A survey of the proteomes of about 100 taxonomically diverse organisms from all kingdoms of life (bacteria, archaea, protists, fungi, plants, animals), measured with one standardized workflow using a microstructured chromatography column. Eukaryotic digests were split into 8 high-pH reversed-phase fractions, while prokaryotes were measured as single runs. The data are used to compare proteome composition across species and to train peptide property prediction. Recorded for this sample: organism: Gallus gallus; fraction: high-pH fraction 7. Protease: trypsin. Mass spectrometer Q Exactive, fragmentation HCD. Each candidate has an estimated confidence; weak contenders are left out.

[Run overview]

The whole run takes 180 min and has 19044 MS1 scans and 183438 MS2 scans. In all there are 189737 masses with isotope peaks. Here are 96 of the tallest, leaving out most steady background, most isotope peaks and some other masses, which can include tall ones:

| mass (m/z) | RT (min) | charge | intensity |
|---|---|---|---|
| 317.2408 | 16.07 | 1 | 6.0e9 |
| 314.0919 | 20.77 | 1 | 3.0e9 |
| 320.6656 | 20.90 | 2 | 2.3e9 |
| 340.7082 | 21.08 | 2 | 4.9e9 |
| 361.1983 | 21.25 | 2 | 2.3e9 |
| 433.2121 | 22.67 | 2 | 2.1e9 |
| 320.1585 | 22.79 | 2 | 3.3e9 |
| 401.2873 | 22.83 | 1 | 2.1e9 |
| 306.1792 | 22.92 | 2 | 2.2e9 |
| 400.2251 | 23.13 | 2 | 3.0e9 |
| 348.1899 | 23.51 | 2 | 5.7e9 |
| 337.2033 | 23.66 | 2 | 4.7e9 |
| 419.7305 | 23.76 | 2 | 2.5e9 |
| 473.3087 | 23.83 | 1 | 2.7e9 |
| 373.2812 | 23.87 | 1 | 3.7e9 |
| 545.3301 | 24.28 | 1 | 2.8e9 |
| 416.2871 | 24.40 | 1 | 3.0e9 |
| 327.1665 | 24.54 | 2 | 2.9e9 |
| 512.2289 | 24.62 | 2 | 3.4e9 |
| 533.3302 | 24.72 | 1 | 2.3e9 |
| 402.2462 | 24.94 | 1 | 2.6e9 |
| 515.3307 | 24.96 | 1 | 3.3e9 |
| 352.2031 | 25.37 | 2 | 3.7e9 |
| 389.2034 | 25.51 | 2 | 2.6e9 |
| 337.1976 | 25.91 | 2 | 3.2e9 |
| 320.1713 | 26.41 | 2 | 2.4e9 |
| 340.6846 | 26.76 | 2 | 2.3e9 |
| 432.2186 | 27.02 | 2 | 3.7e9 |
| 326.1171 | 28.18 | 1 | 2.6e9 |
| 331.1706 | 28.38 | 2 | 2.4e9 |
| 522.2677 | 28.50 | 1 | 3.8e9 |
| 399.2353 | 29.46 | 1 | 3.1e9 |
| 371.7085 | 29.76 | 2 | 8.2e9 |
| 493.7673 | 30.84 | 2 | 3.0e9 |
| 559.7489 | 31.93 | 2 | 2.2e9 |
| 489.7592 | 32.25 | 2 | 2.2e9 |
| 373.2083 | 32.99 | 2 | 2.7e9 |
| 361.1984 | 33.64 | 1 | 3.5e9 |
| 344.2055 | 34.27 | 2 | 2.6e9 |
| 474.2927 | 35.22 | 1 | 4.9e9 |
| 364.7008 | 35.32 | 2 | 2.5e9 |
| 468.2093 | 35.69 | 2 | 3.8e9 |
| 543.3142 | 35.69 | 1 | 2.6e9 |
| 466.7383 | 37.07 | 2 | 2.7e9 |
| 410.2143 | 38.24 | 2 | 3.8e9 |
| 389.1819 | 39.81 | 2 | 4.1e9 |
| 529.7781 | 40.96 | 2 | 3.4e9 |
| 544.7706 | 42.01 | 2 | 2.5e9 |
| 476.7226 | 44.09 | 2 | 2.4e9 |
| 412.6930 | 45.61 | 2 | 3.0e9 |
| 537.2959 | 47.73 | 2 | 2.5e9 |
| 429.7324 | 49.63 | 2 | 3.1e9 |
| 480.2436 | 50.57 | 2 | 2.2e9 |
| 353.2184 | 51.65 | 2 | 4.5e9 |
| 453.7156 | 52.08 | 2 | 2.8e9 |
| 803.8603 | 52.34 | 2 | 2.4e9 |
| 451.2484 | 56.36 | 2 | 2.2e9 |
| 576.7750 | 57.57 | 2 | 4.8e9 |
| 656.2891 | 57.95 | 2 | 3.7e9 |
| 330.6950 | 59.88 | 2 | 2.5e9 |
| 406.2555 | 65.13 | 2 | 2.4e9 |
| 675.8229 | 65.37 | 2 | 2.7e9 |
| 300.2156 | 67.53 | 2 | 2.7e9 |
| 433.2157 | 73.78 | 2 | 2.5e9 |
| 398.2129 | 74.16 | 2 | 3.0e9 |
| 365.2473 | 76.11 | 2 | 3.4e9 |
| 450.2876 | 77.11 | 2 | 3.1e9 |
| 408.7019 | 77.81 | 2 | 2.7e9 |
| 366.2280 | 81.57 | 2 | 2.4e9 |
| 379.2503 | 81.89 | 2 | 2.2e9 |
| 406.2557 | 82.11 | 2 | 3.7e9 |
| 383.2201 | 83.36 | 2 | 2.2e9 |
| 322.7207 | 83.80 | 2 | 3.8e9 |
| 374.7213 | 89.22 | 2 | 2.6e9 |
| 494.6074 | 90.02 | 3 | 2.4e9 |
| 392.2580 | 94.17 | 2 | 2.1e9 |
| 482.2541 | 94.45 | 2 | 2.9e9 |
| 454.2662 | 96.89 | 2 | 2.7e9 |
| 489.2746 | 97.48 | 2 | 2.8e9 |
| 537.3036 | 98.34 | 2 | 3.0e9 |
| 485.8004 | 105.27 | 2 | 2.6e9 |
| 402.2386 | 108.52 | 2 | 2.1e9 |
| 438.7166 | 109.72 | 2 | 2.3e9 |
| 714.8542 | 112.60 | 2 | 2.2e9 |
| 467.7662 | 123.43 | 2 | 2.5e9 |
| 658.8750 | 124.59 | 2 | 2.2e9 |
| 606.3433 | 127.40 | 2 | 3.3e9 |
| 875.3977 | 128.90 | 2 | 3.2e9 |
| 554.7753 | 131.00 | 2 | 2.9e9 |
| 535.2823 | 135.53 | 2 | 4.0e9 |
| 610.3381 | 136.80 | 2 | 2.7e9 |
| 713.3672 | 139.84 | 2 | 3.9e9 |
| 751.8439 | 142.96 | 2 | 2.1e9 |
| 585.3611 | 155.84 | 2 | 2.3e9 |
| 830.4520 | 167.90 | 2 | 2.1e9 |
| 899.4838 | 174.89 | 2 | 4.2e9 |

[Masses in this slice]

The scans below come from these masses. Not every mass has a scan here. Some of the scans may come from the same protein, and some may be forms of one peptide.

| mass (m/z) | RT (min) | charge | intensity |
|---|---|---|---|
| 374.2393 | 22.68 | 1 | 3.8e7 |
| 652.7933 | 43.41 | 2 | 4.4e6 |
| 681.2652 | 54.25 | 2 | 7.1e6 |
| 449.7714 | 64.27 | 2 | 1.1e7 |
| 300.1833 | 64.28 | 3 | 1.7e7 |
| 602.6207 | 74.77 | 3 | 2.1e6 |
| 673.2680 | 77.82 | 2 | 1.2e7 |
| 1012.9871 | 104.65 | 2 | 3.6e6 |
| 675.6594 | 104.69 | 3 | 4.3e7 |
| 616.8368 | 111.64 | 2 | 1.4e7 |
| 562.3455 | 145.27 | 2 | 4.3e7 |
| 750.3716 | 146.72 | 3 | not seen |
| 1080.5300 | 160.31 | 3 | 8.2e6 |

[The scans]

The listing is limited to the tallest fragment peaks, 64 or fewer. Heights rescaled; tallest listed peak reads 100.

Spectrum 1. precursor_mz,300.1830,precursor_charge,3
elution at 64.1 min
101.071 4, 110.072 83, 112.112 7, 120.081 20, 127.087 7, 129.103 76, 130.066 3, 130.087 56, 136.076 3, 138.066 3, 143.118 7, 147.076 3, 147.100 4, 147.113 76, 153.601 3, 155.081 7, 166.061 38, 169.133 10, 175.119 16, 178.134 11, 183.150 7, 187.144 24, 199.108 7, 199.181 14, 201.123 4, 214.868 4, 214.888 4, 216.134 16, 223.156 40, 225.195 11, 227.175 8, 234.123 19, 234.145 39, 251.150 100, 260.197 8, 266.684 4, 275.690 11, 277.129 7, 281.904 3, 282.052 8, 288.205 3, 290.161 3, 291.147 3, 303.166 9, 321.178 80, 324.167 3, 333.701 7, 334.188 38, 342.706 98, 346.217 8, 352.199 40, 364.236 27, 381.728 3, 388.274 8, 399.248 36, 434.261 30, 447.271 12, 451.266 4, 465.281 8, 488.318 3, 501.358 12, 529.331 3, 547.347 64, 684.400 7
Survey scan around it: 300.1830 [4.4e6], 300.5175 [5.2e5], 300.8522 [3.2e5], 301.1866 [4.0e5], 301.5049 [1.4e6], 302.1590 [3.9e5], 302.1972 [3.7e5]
Fragment assignments: imm. H (110.072) | y1-H2O (129.103) | y1-NH3 (130.087) | y1 (147.113) | a2 (187.144) | int LL-CO (199.181) | int LS (201.123) | y2-H2O (216.134) | int LH-CO (223.156) | int LL (227.175) | y2 (234.145) | int LH (251.150) | y3-H2O (303.166) | y3 (321.178) | y6-H2O²⁺ (333.701) | b3-H2O (334.188) | y6²⁺ (342.706) | b3 (352.199) | int LHL (364.236) | y7²⁺ (399.248) | y4 (434.261) | b4-H2O (447.271) | int HLLS (451.266) | b4 (465.281) | y5-H2O (529.331) | y5 (547.347) | y6 (684.400)
Candidate: TLHLLSSK (confidence 0.99)
From: Adenylyltransferase and sulfurtransferase MOCS3 (MOCS3, E1C3M4)

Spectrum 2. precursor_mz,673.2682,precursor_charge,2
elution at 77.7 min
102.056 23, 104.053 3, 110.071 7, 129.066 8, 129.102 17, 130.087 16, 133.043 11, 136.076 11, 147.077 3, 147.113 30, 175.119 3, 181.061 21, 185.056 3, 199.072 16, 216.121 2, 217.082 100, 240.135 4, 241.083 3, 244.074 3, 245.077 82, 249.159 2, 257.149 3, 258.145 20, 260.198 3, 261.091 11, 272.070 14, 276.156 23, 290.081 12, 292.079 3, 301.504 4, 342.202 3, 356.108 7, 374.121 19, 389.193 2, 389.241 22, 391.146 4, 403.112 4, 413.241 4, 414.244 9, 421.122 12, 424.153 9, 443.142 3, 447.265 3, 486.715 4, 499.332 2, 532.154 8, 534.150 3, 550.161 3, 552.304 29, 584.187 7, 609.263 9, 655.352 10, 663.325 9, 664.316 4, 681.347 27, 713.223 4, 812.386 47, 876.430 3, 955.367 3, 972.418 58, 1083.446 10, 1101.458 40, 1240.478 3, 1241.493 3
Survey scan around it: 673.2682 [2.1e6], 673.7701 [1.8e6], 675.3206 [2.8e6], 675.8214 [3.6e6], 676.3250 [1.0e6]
Fragment assignments: imm. E (102.056) | imm. M (104.053) | y1-H2O (129.102) | y1-NH3 (130.087) | imm. C(cam) (133.043) | imm. Y (136.076) | y1 (147.113) | a2 (217.082) | b2 (245.077) | y2-H2O (258.145) | int ME (261.091) | int EC[+57.0215]-H2O (272.070) | y2 (276.156) | int EC[+57.0215] (290.081) | int C[+57.0215]M (292.079) | b3-H2O (356.108) | b3 (374.121) | y3 (389.241) | int EC[+57.0215]M-H2O (403.112) | int EC[+57.0215]M (421.122) | int MEY (424.153) | y7²⁺ (486.715) | b4 (534.150) | int EEC[+57.0215]M (550.161) | y4 (552.304) | int C[+57.0215]MEY (584.187) | y5-NH3 (664.316) | y5 (681.347) | y6 (812.386) | y7 (972.418) | y8-H2O (1083.446) | y8 (1101.458)
Candidate: DEEC[+57.0215]MEYLEK (confidence 0.99)
From: Adenylyltransferase and sulfurtransferase MOCS3 (MOCS3, E1C3M4)

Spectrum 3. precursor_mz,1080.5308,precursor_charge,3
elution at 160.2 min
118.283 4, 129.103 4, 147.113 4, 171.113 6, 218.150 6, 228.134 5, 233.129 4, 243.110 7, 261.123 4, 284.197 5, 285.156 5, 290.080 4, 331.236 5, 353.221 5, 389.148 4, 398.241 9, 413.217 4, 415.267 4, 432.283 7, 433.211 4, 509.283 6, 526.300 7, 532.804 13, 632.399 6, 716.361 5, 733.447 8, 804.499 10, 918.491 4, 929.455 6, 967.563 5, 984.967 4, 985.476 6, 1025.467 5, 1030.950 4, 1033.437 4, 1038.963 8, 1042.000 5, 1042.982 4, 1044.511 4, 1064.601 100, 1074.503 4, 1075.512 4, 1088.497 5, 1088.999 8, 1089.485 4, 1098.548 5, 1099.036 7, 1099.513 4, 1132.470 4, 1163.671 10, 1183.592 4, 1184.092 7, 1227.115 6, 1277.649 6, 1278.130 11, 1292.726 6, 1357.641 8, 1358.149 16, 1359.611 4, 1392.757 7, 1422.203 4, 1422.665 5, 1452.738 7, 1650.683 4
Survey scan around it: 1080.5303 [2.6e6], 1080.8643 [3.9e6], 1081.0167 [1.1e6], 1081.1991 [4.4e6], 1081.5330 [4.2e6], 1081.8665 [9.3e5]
Fragment assignments: y1-H2O (129.103) | y1 (147.113) | b2 (171.113) | y2 (218.150) | int LN (228.134) | int PY-CO (233.129) | int NQ (243.110) | int PY (261.123) | b3 (284.197) | int GLN (285.156) | int C[+57.0215]E (290.080) | y3 (331.236) | int C[+57.0215]EV (389.148) | b4 (398.241) | int GLNQ (413.217) | y4 (432.283) | int PYAT (433.211) | b5 (526.300) | y10²⁺ (532.804) | y6 (632.399) | y7 (733.447) | y17²⁺ (984.967) | y17²⁺ 13C (985.476) | b18²⁺ (1038.963) | y18²⁺ (1042.000) | b10 (1044.511) | y10 (1064.601) | b19²⁺ (1088.497) | b19²⁺ 13C (1088.999) | y19²⁺ (1098.548) | y11 (1163.671) | y21²⁺ (1183.592) | y21²⁺ 13C (1184.092) | y22²⁺ (1227.115) | y12 (1292.726) | y24²⁺ (1357.641) | y24²⁺ 13C (1358.149) | y13 (1452.738)
Candidate: LGLNQC[+57.0215]TSGIINHDTYC[+57.0215]EVPYATSLTLAK (confidence 0.99)
From: Serine/threonine-protein kinase Nek9 (NEK9, A0A8V0XKG0)

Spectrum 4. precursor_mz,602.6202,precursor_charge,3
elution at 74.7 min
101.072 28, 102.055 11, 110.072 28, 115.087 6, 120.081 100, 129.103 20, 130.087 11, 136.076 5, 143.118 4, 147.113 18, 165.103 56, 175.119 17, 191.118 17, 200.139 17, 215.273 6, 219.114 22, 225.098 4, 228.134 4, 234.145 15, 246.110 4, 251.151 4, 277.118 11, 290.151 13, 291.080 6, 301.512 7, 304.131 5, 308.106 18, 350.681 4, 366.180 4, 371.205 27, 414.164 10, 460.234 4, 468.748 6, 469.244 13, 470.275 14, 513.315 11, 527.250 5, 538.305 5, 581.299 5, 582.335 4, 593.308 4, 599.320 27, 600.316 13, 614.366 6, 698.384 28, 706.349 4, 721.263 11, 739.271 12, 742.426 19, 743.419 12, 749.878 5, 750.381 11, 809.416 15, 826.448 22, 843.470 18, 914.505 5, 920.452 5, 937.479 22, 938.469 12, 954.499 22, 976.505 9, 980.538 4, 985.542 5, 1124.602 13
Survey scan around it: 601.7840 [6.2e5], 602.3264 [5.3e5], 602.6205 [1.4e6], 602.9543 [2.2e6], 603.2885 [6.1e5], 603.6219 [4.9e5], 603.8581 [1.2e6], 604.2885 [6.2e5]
Fragment assignments: imm. Q (101.072) | imm. E (102.055) | imm. H (110.072) | imm. F (120.081) | y1-H2O (129.103) | y1-NH3 (130.087) | y1 (147.113) | int QV-CO (200.139) | int HS (225.098) | int QV (228.134) | y2 (234.145) | int SGT (246.110) | b2 (308.106) | int EVH (366.180) | y3 (371.205) | y8-H2O²⁺ (468.748) | y8-NH3²⁺ (469.244) | y4 (470.275) | y5-H2O (581.299) | y5 (599.320) | y6 (698.384) | b7-H2O (721.263) | b7 (739.271) | y14²⁺ (749.878) | y7-NH3 (809.416) | y7 (826.448) | y8-NH3 (937.479) | y8 (954.499) | y10 (1124.602)
Candidate: FC[+57.0215]SGTEGIQQVEVHSK (confidence 0.99)
From: Serine/threonine-protein kinase Nek9 (NEK9, A0A8V0XKG0)
Probable second peptide in the scan: FAAATGATPIAGR, 2+, precursor 602.33. Ions: y1 (175.119) | b2 (219.114) | b3 (290.151) | y5 (513.315) | y6 (614.366) | y8 (742.426) | y9 (843.470) | y10 (914.505) | y11 (985.542)

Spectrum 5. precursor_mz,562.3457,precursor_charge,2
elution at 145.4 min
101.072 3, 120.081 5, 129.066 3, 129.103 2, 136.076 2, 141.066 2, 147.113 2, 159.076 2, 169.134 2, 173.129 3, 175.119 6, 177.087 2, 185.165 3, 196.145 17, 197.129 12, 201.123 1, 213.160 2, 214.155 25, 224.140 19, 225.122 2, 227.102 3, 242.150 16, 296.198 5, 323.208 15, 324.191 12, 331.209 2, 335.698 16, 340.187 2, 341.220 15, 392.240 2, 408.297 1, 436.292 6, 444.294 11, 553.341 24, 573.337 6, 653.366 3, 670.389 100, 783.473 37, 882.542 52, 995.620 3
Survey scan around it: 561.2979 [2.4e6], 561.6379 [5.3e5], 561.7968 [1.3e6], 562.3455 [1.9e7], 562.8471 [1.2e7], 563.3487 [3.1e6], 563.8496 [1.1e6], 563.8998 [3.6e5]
Fragment assignments: a1 (101.072) | y1 (175.119) | int LV-CO (185.165) | int LV (213.160) | a2 (214.155) | b2-H2O (224.140) | b2-NH3 (225.122) | int PE (227.102) | b2 (242.150) | b3-H2O (323.208) | b3-NH3 (324.191) | y3 (331.209) | y6²⁺ (335.698) | int LPE (340.187) | b3 (341.220) | y7²⁺ (392.240) | b4-H2O (436.292) | y4 (444.294) | p-H2O²⁺ (553.341) | y5 (573.337) | y6-NH3 (653.366) | y6 (670.389) | y7 (783.473) | y8 (882.542) | y9 (995.620)
Candidate: QLVLPELGVR (confidence 0.99)
From: Adenylyltransferase and sulfurtransferase MOCS3 (MOCS3, E1C3M4)

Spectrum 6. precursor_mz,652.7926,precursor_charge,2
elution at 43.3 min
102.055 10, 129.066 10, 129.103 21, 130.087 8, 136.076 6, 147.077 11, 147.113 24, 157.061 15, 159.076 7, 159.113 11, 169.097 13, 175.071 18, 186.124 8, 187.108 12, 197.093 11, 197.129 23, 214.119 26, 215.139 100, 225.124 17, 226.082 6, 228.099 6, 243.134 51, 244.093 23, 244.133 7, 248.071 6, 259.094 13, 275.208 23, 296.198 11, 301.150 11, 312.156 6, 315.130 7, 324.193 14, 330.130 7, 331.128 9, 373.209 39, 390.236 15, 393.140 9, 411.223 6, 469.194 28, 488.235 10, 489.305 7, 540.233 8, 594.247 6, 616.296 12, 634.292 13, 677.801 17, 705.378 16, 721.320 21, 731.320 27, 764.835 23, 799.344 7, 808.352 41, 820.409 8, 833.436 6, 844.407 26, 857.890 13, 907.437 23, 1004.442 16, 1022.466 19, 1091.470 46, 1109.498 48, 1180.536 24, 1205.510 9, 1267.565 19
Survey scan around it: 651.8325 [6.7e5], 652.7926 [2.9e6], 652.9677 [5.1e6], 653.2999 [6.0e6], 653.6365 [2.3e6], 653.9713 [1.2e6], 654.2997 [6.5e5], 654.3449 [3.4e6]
Fragment assignments: imm. E (102.055) | y1-H2O (129.103) | y1-NH3 (130.087) | y1 (147.113) | a2 (186.124) | b2-NH3 (197.093) | b2 (214.119) | b3 (301.150) | y3 (373.209) | y4 (488.235) | y5 (616.296) | y6 (731.320) | b7-H2O (799.344) | y7 (844.407) | y8 (1004.442) | y9 (1091.470) | y10 (1205.510)
Candidate: VNSC[+57.0215]LDQDPEK (confidence 0.99)
From: Serine/threonine-protein kinase Nek9 (NEK9, A0A8V0XKG0)

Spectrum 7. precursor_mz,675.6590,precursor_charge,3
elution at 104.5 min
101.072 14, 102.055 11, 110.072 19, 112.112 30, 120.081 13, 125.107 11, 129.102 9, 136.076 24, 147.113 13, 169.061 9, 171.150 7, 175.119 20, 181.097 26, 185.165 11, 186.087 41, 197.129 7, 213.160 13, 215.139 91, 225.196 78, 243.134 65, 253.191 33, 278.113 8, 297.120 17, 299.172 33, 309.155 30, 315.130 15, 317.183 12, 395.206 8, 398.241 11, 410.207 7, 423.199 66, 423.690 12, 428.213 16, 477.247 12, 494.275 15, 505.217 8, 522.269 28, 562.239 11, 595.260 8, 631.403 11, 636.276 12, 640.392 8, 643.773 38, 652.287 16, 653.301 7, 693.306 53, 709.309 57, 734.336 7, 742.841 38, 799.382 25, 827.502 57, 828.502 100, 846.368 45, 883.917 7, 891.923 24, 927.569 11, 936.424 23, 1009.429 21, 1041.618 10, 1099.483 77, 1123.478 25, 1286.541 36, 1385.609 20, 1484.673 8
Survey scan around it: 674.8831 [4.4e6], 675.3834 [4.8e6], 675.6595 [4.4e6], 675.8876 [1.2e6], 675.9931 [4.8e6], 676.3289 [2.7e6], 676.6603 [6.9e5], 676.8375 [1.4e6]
Fragment assignments: imm. Q (101.072) | imm. E (102.055) | imm. H (110.072) | imm. Y (136.076) | y1 (175.119) | int LV-CO (185.165) | int GQ (186.087) | int LV (213.160) | a2 (215.139) | b2 (243.134) | int YN (278.113) | int EGQ-H2O (297.120) | int GQL (299.172) | int EGQ (315.130) | int GQLV (398.241) | b4-H2O (410.207) | y7²⁺ (423.690) | b4 (428.213) | y8²⁺ (505.217) | y9²⁺ (562.239) | y4 (595.260) | y10²⁺ (643.773) | y5 (652.287) | y11²⁺ (693.306) | y6 (709.309) | y12²⁺ (742.841) | y13²⁺ (799.382) | y7 (846.368) | y15²⁺ (891.923) | y8 (1009.429) | y9 (1123.478) | y10 (1286.541) | y11 (1385.609) | y12 (1484.673)
Candidate: LEGQLVVYNYHGGPC[+57.0215]YR (confidence 0.99)
From: Adenylyltransferase and sulfurtransferase MOCS3 (MOCS3, E1C3M4)

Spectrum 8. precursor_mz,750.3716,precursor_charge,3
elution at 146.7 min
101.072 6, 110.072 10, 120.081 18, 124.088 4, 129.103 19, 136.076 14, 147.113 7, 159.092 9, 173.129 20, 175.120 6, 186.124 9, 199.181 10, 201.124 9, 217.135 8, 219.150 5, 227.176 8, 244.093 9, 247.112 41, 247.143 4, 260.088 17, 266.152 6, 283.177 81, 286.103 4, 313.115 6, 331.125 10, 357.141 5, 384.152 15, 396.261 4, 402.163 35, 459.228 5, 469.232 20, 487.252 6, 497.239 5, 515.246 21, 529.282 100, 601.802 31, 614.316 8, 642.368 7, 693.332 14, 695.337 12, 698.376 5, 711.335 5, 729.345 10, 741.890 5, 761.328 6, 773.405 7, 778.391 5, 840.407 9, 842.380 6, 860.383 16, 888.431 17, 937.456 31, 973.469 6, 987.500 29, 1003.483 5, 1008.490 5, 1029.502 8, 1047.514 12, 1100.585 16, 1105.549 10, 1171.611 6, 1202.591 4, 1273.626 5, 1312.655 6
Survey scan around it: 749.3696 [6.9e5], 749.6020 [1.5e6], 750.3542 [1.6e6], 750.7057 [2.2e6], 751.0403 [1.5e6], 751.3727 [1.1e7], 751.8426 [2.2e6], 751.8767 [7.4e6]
Fragment assignments: imm. H (110.072) | imm. F (120.081) | imm. W (159.092) | a2 (173.129) | y1 (175.120) | b2 (201.124) | int PPA (266.152) | y8²⁺ (469.232) | y11²⁺ (601.802) | y6 (693.332) | b6 (695.337) | y7 (840.407) | y8 (937.456) | y9 (1008.490) | b10-H2O (1029.502) | b10 (1047.514) | y10 (1105.549) | y11 (1202.591) | b13 (1312.655)
Candidate: SIEDLHPPGTPPAPFGSSWTR (confidence 0.90)
From: Formin-like protein 3 (LOC107049717, A0A8V1A2Z0)

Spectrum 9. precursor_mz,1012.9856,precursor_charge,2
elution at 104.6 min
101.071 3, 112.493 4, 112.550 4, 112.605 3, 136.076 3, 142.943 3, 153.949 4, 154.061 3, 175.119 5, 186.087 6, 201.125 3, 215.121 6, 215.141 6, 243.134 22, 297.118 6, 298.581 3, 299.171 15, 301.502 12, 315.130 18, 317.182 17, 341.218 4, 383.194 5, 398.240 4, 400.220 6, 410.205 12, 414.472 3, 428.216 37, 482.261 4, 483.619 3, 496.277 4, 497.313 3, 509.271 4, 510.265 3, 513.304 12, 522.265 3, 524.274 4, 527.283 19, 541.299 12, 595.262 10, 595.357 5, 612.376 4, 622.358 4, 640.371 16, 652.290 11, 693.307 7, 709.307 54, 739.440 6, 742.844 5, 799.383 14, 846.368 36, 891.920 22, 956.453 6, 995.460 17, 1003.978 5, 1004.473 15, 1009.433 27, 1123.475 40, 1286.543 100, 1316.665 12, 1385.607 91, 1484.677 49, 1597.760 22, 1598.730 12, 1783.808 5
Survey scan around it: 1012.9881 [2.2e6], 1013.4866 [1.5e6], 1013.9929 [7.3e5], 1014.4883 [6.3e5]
Same neutral mass as scan 7, at another charge and at about the same time. The peaks in common include scan 7's y9, y10, y11, y11²⁺, y12, y12²⁺, y13²⁺ and y15²⁺.
Fragment assignments: imm. Q (101.071) | imm. Y (136.076) | y1 (175.119) | int GQ (186.087) | a2 (215.141) | b2 (243.134) | int EGQ-H2O (297.118) | int GQL (299.171) | int EGQ (315.130) | int QLV (341.218) | int GQLV (398.240) | a4 (400.220) | b4-H2O (410.205) | b4 (428.216) | a5 (513.304) | b5-NH3 (524.274) | b5 (541.299) | y4 (595.262) | a6 (612.376) | b6-H2O (622.358) | b6 (640.371) | y5 (652.290) | y11²⁺ (693.307) | y6 (709.307) | b7 (739.440) | y12²⁺ (742.844) | y13²⁺ (799.383) | y7 (846.368) | y15²⁺ (891.920) | y16²⁺ (956.453) | p-H2O²⁺ (1003.978) | p-NH3²⁺ (1004.473) | y8 (1009.433) | y9 (1123.475) | y10 (1286.543) | b11 (1316.665) | y11 (1385.607) | y12 (1484.677) | y13 (1597.760)
Candidate: LEGQLVVYNYHGGPC[+57.0215]YR (confidence 0.99)
From: Adenylyltransferase and sulfurtransferase MOCS3 (MOCS3, E1C3M4)

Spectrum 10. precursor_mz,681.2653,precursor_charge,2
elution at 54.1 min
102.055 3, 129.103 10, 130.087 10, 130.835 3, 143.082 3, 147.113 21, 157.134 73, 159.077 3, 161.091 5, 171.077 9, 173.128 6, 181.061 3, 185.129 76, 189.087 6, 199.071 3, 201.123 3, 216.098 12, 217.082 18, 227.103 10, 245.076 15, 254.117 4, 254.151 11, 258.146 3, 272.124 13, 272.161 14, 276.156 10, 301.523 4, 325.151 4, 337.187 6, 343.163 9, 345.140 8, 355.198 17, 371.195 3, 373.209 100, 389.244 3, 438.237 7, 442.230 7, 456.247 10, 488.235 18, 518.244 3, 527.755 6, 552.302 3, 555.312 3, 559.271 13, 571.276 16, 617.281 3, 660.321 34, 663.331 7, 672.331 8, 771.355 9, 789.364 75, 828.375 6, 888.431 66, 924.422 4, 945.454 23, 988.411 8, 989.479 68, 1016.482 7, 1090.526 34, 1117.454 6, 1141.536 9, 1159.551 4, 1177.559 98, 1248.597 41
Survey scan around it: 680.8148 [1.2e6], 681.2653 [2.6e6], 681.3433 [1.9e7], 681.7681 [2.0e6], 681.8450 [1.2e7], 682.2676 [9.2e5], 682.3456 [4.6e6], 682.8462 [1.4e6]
Compared with scan 2, this peptide measures about 15.99 Da heavier. Shared peaks include scan 2's b2, y1, y2, y3 and y4. Shifted by that mass: that scan's y6 to 828.375, y7 to 988.411, y8 to 1117.454.
Fragment assignments: imm. E (102.055) | y1-H2O (129.103) | y1-NH3 (130.087) | y1 (147.113) | a2 (217.082) | b2 (245.076) | y2-H2O (258.146) | y2 (276.156) | y3 (389.244) | y4 (552.302) | y5-H2O (663.331) | y6 (828.375) | y7 (988.411) | y8 (1117.454)
Candidate: DEEC[+57.0215]M[+15.9949]EYLEK (confidence 0.90)
From: Adenylyltransferase and sulfurtransferase MOCS3 (MOCS3, E1C3M4)

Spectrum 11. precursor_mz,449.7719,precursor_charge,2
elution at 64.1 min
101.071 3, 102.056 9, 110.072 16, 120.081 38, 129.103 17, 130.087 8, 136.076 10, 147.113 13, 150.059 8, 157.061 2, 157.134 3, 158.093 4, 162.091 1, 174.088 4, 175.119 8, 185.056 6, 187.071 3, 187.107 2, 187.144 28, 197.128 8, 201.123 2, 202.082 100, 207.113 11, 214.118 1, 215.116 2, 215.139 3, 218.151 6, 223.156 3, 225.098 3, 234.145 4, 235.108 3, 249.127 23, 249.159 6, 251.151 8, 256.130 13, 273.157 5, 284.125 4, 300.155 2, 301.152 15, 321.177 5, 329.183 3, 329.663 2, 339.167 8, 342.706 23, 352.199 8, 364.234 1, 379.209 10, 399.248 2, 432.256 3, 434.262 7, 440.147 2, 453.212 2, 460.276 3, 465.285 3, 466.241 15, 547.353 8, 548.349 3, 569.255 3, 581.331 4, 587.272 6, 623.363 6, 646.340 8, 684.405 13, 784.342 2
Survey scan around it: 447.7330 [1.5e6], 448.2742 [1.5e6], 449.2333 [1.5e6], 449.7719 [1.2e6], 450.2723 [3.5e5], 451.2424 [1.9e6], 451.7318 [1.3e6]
Same neutral mass as scan 1, in a different charge state and at about the same time. Shared peaks include that scan's b4, y1, y2, y3, y4, y6, y6²⁺ and y7²⁺.
Fragment assignments: imm. H (110.072) | y1-H2O (129.103) | y1-NH3 (130.087) | y1 (147.113) | a2 (187.144) | b2-H2O (197.128) | b2 (215.139) | y2 (234.145) | y3 (321.177) | y6²⁺ (342.706) | b3 (352.199) | int LHL (364.234) | y7²⁺ (399.248) | y4 (434.262) | b4 (465.285) | y6 (684.405)
Candidate: TLHLLSSK (confidence 0.99)
From: Adenylyltransferase and sulfurtransferase MOCS3 (MOCS3, E1C3M4)
Probable second peptide in the scan: KAEEELGELEAK, 3+, precursor 449.23. Ions: y2 (218.151) | b3 (329.183) | y4 (460.276) | b5 (587.272) | y6 (646.340)

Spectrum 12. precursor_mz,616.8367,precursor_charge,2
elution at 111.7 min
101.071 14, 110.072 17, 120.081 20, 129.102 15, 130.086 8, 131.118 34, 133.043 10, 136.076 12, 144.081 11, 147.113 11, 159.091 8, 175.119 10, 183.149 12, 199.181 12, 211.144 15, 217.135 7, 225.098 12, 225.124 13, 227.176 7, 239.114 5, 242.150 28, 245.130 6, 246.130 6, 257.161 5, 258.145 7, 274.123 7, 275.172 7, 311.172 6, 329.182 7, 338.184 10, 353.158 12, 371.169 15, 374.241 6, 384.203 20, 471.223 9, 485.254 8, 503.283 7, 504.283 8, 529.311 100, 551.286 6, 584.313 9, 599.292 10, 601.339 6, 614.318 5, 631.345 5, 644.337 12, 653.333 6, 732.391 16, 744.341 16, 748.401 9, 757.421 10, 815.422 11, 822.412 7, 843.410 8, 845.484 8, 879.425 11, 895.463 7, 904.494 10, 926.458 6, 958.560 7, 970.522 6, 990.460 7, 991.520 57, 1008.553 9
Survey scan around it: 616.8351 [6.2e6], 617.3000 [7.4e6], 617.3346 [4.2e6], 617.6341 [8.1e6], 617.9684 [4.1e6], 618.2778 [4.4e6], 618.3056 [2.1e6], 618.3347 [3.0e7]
Fragment assignments: imm. Q (101.071) | imm. F (120.081) | y1 (175.119) | b2-NH3 (225.124) | b2 (242.150) | int GVT (258.145) | b3-H2O (311.172) | b3 (329.182) | y5 (529.311) | y10-H2O²⁺ (551.286) | y6 (644.337) | y7 (757.421) | y8 (904.494) | y9 (991.520)
Candidate: LQSFLDPGVTR (confidence 0.95)
From: Formin-like protein 3 (LOC107049717, A0A8V1A2Z0)
Probable second peptide in the scan: LPLMEC[+57.0215]VQM[+15.9949]TQEVQK, 3+, precursor 617.30. Ions: y1 (147.113) | b2 (211.144) | y2 (275.172) | y3 (374.241) | y4 (503.283) | b5 (584.313) | y5 (631.345) | y6 (732.391) | b6 (744.341) | b7 (843.410) | y7 (879.425)

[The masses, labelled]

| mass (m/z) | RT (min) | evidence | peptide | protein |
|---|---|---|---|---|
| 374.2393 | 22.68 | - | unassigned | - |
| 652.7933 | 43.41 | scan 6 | VNSC[+57.0215]LDQDPEK | NEK9 |
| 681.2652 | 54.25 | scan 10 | DEEC[+57.0215]M[+15.9949]EYLEK | MOCS3 |
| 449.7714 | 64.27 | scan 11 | TLHLLSSK | MOCS3 |
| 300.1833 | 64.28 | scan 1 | TLHLLSSK | MOCS3 |
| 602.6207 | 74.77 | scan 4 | FC[+57.0215]SGTEGIQQVEVHSK | NEK9 |
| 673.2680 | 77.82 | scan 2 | DEEC[+57.0215]MEYLEK | MOCS3 |
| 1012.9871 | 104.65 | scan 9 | LEGQLVVYNYHGGPC[+57.0215]YR | MOCS3 |
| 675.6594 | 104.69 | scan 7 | LEGQLVVYNYHGGPC[+57.0215]YR | MOCS3 |
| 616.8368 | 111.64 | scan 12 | LQSFLDPGVTR | Formin-like protein 3 (A0A8V1A2Z0) |
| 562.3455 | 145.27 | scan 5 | QLVLPELGVR | MOCS3 |
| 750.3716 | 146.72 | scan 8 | SIEDLHPPGTPPAPFGSSWTR | Formin-like protein 3 (A0A8V1A2Z0) |
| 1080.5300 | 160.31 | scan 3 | LGLNQC[+57.0215]TSGIINHDTYC[+57.0215]EVPYATSLTLAK | NEK9 |

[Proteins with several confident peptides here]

- Scans 1, 2, 5, 7, 9, 10 and 11: 4 peptides of Adenylyltransferase and sulfurtransferase MOCS3 (MOCS3, E1C3M4). These scans cover residues 75-84, 217-233, 335-342 and 391-400 of its 468 residues.
- Scans 3, 4 and 6: 3 peptides of Serine/threonine-protein kinase Nek9 (NEK9, A0A8V0XKG0). These scans cover residues 276-286, 555-583 and 916-931 of its 965 residues.
- Scans 8 and 12: 2 peptides of Formin-like protein 3 (LOC107049717, A0A8V1A2Z0). These scans cover residues 42-52 and 130-150 of its 901 residues.